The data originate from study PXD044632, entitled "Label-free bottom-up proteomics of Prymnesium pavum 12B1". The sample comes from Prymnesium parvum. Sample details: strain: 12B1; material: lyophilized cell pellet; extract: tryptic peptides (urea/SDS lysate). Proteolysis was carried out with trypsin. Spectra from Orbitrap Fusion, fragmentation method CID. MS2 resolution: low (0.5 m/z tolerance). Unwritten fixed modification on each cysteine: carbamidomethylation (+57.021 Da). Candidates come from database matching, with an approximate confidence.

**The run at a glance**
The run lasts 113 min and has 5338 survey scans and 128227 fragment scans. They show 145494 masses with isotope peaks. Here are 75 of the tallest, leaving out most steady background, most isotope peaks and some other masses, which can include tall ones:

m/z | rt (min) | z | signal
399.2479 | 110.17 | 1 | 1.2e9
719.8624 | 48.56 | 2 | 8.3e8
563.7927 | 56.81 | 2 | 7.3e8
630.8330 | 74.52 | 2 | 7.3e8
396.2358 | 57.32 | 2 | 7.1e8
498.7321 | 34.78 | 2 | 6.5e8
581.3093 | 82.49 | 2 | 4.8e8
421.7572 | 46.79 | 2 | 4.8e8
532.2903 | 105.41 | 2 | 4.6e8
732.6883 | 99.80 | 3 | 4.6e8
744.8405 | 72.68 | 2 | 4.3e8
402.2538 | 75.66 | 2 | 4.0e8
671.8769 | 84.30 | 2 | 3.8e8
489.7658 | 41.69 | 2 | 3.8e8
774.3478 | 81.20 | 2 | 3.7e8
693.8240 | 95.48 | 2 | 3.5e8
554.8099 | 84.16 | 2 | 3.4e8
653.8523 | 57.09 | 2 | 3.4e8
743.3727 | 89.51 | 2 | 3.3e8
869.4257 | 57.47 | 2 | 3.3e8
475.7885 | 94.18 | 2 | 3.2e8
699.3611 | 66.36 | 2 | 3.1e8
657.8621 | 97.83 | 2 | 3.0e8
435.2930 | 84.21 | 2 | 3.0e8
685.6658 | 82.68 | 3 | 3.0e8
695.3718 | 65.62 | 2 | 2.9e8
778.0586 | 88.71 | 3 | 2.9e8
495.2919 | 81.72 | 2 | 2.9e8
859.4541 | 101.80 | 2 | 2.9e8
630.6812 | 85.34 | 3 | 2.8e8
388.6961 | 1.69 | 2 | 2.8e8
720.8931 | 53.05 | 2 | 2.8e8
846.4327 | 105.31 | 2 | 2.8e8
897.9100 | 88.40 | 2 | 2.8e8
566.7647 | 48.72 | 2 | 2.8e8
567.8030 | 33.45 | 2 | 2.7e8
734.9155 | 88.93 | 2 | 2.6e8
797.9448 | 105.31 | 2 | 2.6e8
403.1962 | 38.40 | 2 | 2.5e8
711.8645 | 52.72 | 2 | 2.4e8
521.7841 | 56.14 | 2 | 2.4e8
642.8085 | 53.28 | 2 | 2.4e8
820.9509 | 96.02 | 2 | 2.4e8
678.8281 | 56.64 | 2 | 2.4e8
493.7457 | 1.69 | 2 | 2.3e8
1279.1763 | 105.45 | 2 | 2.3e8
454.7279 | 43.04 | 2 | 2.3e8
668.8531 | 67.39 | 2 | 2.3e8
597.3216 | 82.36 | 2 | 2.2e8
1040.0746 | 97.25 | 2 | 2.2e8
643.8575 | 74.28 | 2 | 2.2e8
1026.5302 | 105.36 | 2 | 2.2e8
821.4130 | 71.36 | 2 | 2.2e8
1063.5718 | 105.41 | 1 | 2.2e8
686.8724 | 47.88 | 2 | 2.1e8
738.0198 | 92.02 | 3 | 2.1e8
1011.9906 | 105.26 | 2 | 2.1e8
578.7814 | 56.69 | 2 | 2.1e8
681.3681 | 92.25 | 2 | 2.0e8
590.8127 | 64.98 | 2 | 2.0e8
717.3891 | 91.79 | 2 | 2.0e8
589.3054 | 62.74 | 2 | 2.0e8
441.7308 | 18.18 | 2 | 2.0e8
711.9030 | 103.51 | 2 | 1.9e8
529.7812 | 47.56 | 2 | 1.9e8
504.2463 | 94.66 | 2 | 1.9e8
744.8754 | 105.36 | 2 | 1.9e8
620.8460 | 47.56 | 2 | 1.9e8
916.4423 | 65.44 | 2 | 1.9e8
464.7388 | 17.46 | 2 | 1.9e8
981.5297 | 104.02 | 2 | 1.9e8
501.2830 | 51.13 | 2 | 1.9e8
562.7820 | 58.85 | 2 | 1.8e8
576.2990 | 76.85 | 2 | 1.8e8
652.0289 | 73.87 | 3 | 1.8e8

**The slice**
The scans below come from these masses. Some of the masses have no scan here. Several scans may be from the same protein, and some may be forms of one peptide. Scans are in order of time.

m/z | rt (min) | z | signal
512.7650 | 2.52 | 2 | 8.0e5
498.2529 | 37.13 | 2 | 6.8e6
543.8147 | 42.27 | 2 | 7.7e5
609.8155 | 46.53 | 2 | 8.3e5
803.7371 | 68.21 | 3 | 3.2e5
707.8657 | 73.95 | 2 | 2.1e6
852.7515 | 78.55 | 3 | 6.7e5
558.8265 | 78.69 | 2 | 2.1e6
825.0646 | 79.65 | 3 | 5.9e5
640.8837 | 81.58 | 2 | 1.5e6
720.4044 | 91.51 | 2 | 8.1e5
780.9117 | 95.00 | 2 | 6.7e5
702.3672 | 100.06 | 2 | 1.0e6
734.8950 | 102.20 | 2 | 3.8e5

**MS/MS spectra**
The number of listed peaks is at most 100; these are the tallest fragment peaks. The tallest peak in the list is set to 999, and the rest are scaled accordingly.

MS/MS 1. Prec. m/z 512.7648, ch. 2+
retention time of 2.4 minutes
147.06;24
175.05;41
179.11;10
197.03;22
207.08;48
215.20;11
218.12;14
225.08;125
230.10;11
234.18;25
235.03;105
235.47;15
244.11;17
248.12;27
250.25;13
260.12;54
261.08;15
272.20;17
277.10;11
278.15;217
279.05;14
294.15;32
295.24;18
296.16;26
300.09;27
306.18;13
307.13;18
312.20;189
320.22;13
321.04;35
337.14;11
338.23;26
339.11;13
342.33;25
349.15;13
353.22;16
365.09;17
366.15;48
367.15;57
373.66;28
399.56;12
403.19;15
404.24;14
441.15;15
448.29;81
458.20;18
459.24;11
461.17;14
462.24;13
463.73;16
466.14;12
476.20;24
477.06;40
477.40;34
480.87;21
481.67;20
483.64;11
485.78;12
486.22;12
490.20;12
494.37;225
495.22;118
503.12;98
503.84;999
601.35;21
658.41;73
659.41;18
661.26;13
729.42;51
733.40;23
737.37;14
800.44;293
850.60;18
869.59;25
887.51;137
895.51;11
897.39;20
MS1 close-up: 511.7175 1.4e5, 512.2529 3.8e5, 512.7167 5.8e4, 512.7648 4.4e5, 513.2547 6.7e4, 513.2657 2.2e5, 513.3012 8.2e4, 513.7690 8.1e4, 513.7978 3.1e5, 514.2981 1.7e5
Matched peaks:
175.05	y1 +R
601.35	y5
658.41	y6 +G
729.42	y7 +A
800.44	y8 +A
887.51	y9 +S
225.08	b2 +HS
296.16	b3 +A
367.15	b4 +A
869.59	y9-H2O
207.08	b2-H2O
278.15	b3-H2O
197.03	a2
503.84	p-H2O++
659.41	y6 iso1
Proposed sequence: HSAAGNAQLR
Certainty: confident, 98%

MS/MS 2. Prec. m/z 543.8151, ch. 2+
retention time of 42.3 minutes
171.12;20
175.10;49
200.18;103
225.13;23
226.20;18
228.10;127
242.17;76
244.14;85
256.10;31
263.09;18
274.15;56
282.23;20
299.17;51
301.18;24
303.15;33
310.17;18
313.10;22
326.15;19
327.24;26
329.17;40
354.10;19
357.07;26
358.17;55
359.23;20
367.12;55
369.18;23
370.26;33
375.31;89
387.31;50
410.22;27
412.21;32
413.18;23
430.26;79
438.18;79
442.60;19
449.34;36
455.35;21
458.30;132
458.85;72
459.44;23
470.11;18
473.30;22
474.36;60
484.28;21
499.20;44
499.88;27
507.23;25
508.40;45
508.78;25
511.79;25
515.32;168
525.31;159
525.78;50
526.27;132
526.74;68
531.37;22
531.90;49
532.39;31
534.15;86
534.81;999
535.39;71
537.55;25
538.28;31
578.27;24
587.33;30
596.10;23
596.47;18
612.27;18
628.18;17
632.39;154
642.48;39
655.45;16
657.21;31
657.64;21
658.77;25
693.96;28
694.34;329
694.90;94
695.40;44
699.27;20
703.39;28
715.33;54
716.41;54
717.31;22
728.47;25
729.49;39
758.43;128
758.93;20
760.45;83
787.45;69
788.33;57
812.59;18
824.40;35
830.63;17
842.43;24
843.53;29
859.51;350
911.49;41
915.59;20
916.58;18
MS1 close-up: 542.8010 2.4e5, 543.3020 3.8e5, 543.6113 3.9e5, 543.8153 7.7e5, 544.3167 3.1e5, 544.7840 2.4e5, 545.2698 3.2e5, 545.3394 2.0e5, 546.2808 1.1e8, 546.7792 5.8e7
Matched peaks:
175.10	y1 +R
274.15	y2 +V
375.31	y3 +T
474.36	y4 +V
632.39	y6 +SA
703.39	y7 +A
760.45	y8 +G
859.51	y9 +V
228.10	b2 +QV
327.24	b3 +V
455.35	b5 +GA
310.17	b3-NH3
367.12	b4-NH3
525.31	b6-NH3
694.34	b8-H2O
200.18	a2
299.17	a3
534.81	p-H2O++
Proposed sequence: QVVGASAVTVR
Certainty: probable, 95%

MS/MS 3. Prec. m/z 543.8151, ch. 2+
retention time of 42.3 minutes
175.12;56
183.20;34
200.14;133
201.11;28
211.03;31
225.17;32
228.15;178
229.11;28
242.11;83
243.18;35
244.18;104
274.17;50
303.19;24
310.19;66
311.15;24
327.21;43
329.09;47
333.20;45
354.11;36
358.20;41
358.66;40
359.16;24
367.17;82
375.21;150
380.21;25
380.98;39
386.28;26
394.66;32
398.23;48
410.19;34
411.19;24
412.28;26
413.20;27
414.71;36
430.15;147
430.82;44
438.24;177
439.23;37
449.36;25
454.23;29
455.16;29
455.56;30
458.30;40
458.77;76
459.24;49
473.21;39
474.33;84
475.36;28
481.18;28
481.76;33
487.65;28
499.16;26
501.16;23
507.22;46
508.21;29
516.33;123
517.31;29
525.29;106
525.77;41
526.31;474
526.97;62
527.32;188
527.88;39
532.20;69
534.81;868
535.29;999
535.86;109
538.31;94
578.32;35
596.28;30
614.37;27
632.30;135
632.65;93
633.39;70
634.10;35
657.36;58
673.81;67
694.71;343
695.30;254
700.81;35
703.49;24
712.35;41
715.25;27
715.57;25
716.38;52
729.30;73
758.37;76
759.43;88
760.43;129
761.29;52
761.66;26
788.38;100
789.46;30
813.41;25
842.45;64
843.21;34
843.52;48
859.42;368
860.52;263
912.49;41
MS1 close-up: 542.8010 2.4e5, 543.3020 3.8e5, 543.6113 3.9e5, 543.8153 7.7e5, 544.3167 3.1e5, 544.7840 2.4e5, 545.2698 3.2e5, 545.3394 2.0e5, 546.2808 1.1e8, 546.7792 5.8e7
The same precursor as scan 2 and at about the same time. Recurring here: scan 2's y1, y2, y3, y4, y6, y7, y8 and y9.
Matched peaks:
175.12	y1 +R
274.17	y2 +V
375.21	y3 +T
474.33	y4 +V
632.30	y6 +SA
703.49	y7 +A
760.43	y8 +G
859.42	y9 +V
228.15	b2 +QV
327.21	b3 +V
712.35	b8
813.41	b9 +T
912.49	b10 +V
358.20	y3-NH3
614.37	y6-H2O
842.45	y9-NH3
211.03	b2-NH3
310.19	b3-NH3
367.17	b4-NH3
438.24	b5-NH3
525.29	b6-NH3
596.28	b7-NH3
695.30	b8-NH3
200.14	a2
535.29	p-H2O++
439.23	b5-NH3 iso1
475.36	y4 iso1
761.29	y8 iso1
860.52	y9 iso1
Proposed sequence: QVVGASAVTVR
Certainty: probable, 95%

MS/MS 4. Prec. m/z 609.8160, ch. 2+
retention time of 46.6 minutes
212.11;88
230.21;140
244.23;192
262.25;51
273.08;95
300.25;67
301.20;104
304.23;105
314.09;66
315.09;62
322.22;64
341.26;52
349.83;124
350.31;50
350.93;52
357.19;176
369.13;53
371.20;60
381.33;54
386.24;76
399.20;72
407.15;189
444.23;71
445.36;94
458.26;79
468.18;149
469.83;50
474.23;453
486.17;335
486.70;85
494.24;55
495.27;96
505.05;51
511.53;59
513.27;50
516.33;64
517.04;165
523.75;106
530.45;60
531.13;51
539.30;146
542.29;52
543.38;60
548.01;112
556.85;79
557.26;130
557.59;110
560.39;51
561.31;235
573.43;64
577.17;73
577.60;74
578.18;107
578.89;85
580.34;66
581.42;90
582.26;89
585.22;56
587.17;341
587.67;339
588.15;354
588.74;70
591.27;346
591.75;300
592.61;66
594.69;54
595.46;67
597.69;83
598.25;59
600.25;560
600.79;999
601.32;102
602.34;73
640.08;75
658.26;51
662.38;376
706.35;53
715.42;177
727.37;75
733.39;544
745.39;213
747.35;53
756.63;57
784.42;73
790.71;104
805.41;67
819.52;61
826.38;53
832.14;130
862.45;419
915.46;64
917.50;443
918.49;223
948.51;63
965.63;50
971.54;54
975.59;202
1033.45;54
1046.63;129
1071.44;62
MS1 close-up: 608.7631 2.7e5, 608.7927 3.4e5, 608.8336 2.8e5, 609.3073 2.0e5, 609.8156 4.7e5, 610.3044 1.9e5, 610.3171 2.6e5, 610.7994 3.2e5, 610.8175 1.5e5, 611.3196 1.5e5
Matched peaks:
304.23	y2 +ER
474.23	y4 +GI
561.31	y5 +S
662.38	y6 +T
733.39	y7 +A
862.45	y8 +E
975.59	y9 +L
1046.63	y10 +A
523.75	y10++
244.23	b3 +TAA
357.19	b4 +L
486.17	b5 +E
557.26	b6 +A
658.26	b7 +T
745.39	b8 +S
915.46	b10 +GI
399.20	y3-H2O
543.38	y5-H2O
715.42	y7-H2O
468.18	b5-H2O
539.30	b6-H2O
727.37	b8-H2O
784.42	b9-H2O
458.26	a5
600.79	p-H2O++
Proposed sequence: TAALEATSGIER
Certainty: confident, 99%

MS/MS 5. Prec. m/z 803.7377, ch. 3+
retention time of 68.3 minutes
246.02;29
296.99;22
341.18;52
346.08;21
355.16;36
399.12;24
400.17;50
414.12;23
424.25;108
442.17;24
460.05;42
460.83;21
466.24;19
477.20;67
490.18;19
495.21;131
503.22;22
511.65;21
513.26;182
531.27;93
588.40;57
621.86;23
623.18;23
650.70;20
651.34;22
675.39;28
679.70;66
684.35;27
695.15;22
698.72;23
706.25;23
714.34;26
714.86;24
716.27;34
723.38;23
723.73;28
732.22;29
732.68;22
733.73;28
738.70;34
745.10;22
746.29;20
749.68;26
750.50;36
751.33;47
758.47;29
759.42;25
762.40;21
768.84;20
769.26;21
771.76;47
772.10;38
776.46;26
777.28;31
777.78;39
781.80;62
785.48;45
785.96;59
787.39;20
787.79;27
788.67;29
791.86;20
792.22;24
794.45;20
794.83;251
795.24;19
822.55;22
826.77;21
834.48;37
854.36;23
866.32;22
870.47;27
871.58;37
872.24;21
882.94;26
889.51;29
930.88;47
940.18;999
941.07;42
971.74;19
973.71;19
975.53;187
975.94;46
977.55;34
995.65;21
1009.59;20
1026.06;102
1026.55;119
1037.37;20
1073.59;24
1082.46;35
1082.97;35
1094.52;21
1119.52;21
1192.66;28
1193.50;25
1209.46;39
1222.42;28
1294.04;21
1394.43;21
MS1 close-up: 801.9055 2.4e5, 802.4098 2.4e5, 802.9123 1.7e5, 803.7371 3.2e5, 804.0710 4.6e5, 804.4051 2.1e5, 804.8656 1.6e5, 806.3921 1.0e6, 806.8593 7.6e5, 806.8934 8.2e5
Matched peaks:
785.48	y7
495.21	y14+++
834.48	y16++ +GQ
940.18	y18++ +PN
975.53	y19++ +A
1026.06	y20++ +T
531.27	b6
513.26	b6-H2O
Proposed sequence: SASLTAPNGQAQQGVITSSLHDAR
Certainty: probable, 90%

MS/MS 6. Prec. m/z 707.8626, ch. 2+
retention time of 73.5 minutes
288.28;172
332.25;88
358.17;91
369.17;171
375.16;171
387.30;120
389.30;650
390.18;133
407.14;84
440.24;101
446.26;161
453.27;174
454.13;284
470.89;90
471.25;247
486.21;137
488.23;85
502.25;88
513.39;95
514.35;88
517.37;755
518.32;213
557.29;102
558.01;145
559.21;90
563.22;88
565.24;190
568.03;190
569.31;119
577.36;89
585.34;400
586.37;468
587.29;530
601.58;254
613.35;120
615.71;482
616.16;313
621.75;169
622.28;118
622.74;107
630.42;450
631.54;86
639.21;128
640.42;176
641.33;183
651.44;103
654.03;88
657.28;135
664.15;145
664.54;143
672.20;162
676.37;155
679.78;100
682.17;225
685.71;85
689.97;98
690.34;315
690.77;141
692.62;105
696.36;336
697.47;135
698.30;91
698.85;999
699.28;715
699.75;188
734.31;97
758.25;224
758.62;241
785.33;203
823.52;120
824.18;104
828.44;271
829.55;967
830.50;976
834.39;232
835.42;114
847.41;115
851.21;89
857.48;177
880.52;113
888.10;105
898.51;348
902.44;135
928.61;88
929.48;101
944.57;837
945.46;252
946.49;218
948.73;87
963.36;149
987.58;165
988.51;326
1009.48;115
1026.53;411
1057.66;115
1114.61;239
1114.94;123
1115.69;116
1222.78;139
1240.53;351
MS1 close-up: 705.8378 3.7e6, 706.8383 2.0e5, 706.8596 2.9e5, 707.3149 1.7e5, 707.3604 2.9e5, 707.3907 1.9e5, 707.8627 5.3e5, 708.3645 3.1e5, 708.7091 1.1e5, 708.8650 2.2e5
Matched peaks:
288.28	y2 +IR
389.30	y3 +T
517.37	y4 +Q
630.42	y5 +L
758.62	y6 +Q
829.55	y7 +A
944.57	y8 +D
1057.66	y9 +L
1114.61	y10 +G
558.01	y10++
358.17	b4
471.25	b5 +L
586.37	b6 +D
657.28	b7 +A
785.33	b8 +Q
898.51	b9 +L
1026.53	b10 +Q
1240.53	b12 +TI
453.27	b5-H2O
569.31	b6-NH3
1009.48	b10-NH3
698.85	p-H2O++
390.18	y3 iso1
518.32	y4 iso1
631.54	y5 iso1
945.46	y8 iso1
Proposed sequence: DGQGLDAQLQTIR
Certainty: confident, 99%

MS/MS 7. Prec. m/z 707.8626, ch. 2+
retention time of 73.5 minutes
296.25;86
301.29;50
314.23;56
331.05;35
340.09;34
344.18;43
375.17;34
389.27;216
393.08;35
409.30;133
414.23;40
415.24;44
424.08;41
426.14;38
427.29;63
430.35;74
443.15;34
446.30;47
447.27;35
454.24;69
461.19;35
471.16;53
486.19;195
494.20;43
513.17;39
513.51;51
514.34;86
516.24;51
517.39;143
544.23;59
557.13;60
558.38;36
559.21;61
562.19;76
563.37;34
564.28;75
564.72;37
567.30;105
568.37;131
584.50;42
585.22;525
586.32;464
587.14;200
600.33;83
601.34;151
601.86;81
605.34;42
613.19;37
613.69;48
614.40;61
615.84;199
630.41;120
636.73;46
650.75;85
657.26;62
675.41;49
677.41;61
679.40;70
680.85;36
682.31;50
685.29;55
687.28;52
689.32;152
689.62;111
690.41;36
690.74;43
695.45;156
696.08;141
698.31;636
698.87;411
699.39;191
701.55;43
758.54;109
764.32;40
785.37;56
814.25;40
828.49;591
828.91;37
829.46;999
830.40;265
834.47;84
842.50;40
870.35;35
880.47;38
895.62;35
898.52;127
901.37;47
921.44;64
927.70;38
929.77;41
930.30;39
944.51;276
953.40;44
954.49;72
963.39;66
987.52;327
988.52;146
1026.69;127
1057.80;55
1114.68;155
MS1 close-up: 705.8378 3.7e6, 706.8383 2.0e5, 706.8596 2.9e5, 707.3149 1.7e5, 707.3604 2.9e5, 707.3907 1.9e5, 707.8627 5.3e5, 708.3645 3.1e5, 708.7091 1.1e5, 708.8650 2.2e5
The same precursor as scan 6 and at about the same time. Recurring here: that scan's b10, y3, y4, y5, y6, y7, y8 and y10.
Matched peaks:
389.27	y3 +TIR
517.39	y4 +Q
630.41	y5 +L
758.54	y6 +Q
829.46	y7 +A
944.51	y8 +D
1114.68	y10 +GL
301.29	b3 +DGQ
657.26	b7
785.37	b8 +Q
898.52	b9 +L
1026.69	b10 +Q
454.24	b5-NH3
568.37	b6-H2O
880.47	b9-H2O
698.87	p-H2O++
830.40	y7 iso1
Proposed sequence: DGQGLDAQLQTIR
Certainty: confident, 99%

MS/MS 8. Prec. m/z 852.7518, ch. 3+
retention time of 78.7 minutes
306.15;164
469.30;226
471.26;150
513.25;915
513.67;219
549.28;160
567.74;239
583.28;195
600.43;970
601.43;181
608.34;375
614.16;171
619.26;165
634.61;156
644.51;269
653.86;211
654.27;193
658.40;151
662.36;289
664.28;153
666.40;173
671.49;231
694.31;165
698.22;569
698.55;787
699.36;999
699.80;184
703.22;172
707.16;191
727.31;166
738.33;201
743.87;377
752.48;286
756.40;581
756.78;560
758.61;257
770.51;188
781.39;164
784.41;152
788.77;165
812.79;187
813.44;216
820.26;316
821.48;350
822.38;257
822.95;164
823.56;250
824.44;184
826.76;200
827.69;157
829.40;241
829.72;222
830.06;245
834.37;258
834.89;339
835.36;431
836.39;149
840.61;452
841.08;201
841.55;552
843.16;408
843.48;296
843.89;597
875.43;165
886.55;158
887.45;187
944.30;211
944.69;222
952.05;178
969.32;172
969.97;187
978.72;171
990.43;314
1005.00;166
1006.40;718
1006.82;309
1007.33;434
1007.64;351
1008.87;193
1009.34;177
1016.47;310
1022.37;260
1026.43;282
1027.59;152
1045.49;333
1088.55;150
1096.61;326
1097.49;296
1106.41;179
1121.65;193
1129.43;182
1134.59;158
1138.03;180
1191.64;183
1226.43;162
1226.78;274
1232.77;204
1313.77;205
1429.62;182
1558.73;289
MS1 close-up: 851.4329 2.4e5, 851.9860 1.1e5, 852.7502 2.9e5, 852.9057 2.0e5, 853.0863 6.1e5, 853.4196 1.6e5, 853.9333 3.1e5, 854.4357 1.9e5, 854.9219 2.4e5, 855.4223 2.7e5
Matched peaks:
513.25	y4
600.43	y5 +S
671.49	y6 +A
887.45	y8 +ES
1016.47	y9 +E
1129.43	y10 +I
664.28	y12++ +TP
756.40	y14++ +PS
843.16	b8
944.30	b9 +T
1045.49	b10 +T
835.36	b16++
1022.37	b20++
1191.64	b23++ +PLQ
583.28	y5-NH3
1226.78	y11 or y23-NH3++
601.43	y5 iso1
Proposed sequence: STHAAEFVTTPSTPIEESASPLQR
Certainty: confident, 99%

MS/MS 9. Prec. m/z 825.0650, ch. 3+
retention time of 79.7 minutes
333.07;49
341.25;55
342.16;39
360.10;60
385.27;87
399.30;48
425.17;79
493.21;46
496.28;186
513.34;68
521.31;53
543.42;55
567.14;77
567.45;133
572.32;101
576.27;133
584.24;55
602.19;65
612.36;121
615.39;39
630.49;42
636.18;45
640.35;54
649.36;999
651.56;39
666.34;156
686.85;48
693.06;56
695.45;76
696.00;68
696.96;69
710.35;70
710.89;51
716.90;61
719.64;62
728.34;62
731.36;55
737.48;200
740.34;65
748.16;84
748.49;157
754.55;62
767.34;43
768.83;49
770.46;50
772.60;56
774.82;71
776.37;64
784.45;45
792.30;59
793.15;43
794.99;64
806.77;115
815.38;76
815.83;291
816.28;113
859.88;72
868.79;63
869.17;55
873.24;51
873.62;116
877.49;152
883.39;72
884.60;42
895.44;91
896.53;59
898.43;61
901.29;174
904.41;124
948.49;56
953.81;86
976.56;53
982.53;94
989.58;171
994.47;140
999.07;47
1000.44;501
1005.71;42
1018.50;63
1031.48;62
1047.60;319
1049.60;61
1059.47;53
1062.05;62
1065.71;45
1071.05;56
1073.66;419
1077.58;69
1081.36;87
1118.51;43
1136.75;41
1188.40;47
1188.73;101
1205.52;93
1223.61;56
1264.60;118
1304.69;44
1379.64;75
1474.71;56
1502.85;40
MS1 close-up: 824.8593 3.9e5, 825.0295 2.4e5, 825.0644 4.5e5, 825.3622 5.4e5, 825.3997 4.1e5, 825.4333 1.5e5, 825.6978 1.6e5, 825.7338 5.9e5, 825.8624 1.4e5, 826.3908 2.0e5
Matched peaks:
496.28	y4
666.34	y6 +VA
737.48	y7 +A
994.47	y10 +GSL
1065.71	y11 +A
696.96	y14++ +PTE
754.55	y15++ +D
1081.36	b12
904.41	b20++
989.58	b22++ +VA
1071.05	b23++ +Y
649.36	y6-NH3
976.56	y10-H2O
1047.60	y11-H2O
948.49	b11-H2O
895.44	b20-H2O++
567.45	y5 or b6
953.81	y20++ or b21++
Proposed sequence: AEAHGTGTALGDPTEAGSLAVAYGTR
Certainty: confident, 99%

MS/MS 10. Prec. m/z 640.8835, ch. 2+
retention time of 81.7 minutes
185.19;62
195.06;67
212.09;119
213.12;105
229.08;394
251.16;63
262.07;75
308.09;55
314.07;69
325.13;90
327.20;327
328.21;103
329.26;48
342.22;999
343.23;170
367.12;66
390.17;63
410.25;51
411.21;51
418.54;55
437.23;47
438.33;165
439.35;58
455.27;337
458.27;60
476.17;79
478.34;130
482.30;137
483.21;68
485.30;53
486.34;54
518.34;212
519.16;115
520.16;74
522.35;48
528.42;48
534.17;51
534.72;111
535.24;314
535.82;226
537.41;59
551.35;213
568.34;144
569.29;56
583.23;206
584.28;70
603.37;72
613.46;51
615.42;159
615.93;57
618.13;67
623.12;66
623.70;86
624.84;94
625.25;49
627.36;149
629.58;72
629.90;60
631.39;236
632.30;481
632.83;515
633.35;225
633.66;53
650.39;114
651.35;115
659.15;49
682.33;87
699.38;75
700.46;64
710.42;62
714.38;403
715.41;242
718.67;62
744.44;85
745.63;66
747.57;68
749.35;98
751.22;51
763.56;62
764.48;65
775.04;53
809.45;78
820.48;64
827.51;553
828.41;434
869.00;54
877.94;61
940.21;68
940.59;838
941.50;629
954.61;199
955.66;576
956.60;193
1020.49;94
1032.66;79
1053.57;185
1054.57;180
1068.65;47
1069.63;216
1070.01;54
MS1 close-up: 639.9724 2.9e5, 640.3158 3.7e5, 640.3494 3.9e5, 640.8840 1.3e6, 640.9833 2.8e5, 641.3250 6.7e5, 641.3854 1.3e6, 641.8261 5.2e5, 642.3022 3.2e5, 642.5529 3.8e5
Matched peaks:
262.07	y2 +SR
390.17	y3 +Q
518.34	y4 +Q
631.39	y5 +L
744.44	y6 +L
954.61	y8 +PL
1068.65	y9 +N
535.24	y9++
327.20	b3 +VLN
537.41	b5 +PL
650.39	b6 +L
763.56	b7 +L
613.46	y5-H2O
195.06	b2-H2O
185.19	a2
632.30	p-H2O++
632.83	p-NH3++
Proposed sequence: VLNPLLLQQSR
Certainty: confident, 99%

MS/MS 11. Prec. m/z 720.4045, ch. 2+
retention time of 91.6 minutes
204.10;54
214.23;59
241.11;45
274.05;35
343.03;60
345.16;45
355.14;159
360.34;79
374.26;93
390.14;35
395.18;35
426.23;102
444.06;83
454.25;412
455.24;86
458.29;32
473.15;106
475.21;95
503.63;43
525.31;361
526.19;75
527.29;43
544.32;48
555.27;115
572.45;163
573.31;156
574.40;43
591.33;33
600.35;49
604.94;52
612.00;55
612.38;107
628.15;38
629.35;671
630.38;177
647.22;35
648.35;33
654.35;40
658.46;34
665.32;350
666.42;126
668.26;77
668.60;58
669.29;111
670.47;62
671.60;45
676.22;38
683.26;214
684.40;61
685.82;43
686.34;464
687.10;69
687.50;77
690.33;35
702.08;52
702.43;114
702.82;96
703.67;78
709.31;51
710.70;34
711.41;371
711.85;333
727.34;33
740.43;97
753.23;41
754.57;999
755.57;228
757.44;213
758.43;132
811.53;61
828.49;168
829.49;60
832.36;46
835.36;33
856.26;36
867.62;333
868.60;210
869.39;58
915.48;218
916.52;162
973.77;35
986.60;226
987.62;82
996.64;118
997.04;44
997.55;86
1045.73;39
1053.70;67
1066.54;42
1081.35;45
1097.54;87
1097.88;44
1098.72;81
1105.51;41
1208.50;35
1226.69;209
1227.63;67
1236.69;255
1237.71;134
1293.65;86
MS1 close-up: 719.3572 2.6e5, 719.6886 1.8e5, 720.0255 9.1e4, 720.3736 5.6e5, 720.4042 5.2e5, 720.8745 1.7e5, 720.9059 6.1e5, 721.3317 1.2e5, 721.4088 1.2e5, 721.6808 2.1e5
Matched peaks:
360.34	y4
544.32	y6 +AL
754.57	y8 +PL
867.62	y9 +I
996.64	y10 +E
1226.69	y12 +ET
214.23	b2 +NV
573.31	b5 +ETE
686.34	b6 +I
1293.65	b13
426.23	b4-H2O
555.27	b5-H2O
669.29	b6-NH3
658.46	a6
711.41	p-H2O++
574.40	b5 iso1
670.47	b6-NH3 iso1
755.57	y8 iso1
868.60	y9 iso1
1227.63	y12 iso1
Proposed sequence: NVETEIPLALGGVK
Certainty: confident, 98%

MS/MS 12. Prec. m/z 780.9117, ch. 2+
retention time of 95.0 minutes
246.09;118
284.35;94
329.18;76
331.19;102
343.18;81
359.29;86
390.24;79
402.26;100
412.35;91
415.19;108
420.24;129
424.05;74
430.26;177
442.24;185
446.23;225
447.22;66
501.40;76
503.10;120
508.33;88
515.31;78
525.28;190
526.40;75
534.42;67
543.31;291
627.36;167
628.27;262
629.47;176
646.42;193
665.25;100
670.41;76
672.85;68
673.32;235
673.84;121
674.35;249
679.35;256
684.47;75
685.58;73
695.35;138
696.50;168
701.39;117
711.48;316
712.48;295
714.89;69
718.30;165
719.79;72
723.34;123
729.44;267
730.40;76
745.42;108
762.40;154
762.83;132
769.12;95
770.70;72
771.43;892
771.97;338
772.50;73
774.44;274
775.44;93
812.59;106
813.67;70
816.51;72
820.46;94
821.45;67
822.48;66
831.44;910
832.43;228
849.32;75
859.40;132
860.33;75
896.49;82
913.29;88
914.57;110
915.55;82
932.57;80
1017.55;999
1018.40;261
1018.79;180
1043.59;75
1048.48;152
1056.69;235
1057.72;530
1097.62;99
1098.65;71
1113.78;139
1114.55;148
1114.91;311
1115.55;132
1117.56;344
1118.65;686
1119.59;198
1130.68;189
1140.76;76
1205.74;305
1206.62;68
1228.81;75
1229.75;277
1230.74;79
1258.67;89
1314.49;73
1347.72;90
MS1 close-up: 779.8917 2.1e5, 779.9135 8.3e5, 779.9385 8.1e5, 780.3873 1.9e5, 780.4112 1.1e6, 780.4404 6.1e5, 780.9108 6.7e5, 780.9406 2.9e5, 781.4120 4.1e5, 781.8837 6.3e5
Matched peaks:
246.09	y2 +AR
359.29	y3 +I
646.42	y6 +TDA
774.44	y8 +GA
831.44	y9 +G
1017.55	y10 +W
1258.67	y12 +QI
543.31	b5
729.44	b6 +W
914.57	b9 +GGA
525.28	b5-H2O
711.48	b6-H2O
896.49	b9-H2O
402.26	a4
515.31	a5
701.39	a6
412.35	b4-H2O or y4-H2O
430.26	y4 or b4
1130.68	y11 or b11
771.43	p-H2O++
730.40	b6 iso1
775.44	y8 iso1
832.43	y9 iso1
915.55	b9 iso1
1018.40	y10 iso1
Proposed sequence: TLSQIWGGATDAIAR selected as M+1
Certainty: confident, 99%

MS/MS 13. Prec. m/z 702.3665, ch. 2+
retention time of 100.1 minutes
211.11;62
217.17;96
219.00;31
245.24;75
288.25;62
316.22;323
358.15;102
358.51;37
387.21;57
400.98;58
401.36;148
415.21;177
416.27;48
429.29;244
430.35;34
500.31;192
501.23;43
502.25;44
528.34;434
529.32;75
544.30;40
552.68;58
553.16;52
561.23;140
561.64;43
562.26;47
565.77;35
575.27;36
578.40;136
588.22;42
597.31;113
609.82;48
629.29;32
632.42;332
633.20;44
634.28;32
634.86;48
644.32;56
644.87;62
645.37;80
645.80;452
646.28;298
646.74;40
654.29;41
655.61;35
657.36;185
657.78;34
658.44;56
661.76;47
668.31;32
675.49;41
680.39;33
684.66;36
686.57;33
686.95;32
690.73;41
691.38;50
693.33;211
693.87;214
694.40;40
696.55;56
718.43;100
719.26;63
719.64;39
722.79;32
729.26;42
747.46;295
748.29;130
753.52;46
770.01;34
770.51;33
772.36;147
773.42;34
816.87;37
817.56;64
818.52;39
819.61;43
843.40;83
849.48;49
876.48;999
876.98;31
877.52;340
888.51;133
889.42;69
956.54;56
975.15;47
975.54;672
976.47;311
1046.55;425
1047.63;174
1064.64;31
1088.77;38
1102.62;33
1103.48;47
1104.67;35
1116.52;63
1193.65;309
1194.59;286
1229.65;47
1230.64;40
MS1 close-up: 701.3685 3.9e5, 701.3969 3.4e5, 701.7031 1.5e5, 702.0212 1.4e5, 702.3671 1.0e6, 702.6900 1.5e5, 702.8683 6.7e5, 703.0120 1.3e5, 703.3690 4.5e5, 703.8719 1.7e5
Matched peaks:
288.25	y2 +LR
401.36	y3 +L
561.23	y4 +C
632.42	y5 +A
747.46	y6 +D
876.48	y7 +E
975.54	y8 +V
1046.55	y9 +A
1193.65	y10 +F
597.31	y10++
645.80	y11++ +P
211.11	b2 +LP
358.15	b3 +F
429.29	b4 +A
528.34	b5 +V
657.36	b6 +E
772.36	b7 +D
843.40	b8 +A
1116.52	b10 +CL
1229.65	b11 +L
544.30	y4-NH3
500.31	a5
693.33	p-H2O++
430.35	b4 iso1
529.32	b5 iso1
748.29	y6 iso1
773.42	b7 iso1
976.47	y8 iso1
1047.63	y9 iso1
1194.59	y10 iso1
1230.64	b11 iso1
Proposed sequence: LPFAVEDACLLR
Certainty: confident, 99%

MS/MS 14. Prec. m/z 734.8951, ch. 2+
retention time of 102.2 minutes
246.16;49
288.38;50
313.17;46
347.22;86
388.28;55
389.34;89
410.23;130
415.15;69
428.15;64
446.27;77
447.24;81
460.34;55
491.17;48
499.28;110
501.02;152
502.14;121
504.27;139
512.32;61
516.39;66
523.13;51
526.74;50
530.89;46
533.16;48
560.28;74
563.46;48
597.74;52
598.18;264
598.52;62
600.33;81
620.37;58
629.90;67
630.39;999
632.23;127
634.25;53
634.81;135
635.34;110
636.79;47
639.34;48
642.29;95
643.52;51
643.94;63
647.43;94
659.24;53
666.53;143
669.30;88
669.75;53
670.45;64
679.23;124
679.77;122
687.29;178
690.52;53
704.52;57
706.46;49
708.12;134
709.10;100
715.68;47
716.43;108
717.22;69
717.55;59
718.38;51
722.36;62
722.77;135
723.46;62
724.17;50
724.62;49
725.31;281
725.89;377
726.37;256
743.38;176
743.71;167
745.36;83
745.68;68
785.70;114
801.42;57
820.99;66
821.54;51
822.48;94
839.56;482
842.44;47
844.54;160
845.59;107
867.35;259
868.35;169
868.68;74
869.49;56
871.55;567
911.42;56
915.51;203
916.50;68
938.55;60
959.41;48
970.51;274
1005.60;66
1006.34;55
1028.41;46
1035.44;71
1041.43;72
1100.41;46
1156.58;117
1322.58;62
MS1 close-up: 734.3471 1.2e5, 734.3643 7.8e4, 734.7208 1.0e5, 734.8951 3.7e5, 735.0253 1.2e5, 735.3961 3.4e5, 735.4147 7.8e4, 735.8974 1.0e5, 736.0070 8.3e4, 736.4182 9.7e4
Matched peaks:
246.16	y2 +AR
347.22	y3 +T
533.16	y4 +W
630.39	y5 +P
743.38	y6 +L
871.55	y7 +Q
970.51	y8 +V
1156.58	y10 +DA
313.17	b4
428.15	b5 +D
499.28	b6 +A
598.18	b7 +V
839.56	b9 +QL
410.23	b5-H2O
821.54	b9-H2O
822.48	b9-NH3
725.89	p-H2O++
Proposed sequence: AGLADAVQLPWTAR
Certainty: confident, 99%

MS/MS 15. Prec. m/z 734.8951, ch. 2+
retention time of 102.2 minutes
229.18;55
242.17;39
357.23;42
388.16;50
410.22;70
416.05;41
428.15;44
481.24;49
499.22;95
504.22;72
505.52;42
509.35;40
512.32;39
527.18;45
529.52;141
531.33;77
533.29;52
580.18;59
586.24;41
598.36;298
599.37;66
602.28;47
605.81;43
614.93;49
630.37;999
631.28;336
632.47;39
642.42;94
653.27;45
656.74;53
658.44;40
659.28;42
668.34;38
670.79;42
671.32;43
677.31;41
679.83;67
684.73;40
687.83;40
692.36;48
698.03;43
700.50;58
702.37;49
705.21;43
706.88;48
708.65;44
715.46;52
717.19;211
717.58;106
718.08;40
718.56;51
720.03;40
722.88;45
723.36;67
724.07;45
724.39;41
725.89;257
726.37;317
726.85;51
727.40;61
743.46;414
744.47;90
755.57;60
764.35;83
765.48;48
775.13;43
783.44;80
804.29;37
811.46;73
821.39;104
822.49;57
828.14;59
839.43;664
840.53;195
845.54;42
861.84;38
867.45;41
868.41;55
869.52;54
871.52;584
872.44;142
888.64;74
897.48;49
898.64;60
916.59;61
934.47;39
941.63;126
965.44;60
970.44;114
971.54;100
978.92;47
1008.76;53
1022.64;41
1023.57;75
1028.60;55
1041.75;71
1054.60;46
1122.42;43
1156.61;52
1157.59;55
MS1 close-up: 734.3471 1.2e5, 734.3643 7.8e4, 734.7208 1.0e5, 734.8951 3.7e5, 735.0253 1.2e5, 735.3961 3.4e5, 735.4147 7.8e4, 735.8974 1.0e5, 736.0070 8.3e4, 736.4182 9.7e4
The same precursor as scan 14 and at about the same time. The peaks in common include scan 14's b7, b9, y4, y5, y6, y7, y8 and y10.
Matched peaks:
533.29	y4
630.37	y5 +P
743.46	y6 +L
871.52	y7 +Q
970.44	y8 +V
1156.61	y10 +DA
242.17	b3 +AGL
428.15	b5 +AD
499.22	b6 +A
598.36	b7 +V
839.43	b9 +QL
1023.57	y9-H2O
410.22	b5-H2O
481.24	b6-H2O
821.39	b9-H2O
725.89	p-H2O++
599.37	b7 iso1
631.28	y5 iso1
744.47	y6 iso1
840.53	b9 iso1
872.44	y7 iso1
Proposed sequence: AGLADAVQLPWTAR
Certainty: confident, 99%

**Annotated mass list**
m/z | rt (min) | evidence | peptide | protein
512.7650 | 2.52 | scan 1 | HSAAGNAQLR | PKZILLA-1
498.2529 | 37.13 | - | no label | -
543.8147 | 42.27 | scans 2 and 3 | QVVGASAVTVR | PKZILLA-1
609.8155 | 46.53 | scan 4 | TAALEATSGIER | PKZILLA-1
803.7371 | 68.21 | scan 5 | SASLTAPNGQAQQGVITSSLHDAR | PKZILLA-1
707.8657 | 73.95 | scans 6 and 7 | DGQGLDAQLQTIR | PKZILLA-1
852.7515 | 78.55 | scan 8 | STHAAEFVTTPSTPIEESASPLQR | PKZILLA-1
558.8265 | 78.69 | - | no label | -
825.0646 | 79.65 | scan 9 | AEAHGTGTALGDPTEAGSLAVAYGTR | PKZILLA-1
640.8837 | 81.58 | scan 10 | VLNPLLLQQSR | PKZILLA-1
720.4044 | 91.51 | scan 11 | NVETEIPLALGGVK | PKZILLA-1
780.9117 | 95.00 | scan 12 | TLSQIWGGATDAIAR selected as M+1 | PKZILLA-1
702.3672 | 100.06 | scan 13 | LPFAVEDACLLR | PKZILLA-1
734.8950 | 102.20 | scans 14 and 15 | AGLADAVQLPWTAR | PKZILLA-1

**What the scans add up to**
- Scans 1, 2, 3, 4, 5, 6, 7, 8, 9, 10, 11, 12, 13, 14 and 15: 12 peptides of PKZILLA-1 giant polyketide synthase (PKZILLA-1, A0AB34IYJ6). These scans cover residues 16893-16904, 17943-17955, 18122-18135, 18158-18181, 18757-18767, 18991-19005, 19043-19054, 20257-20270, 29803-29812, 30004-30014, 30309-30334 and 34625-34648 of its 45212 residues.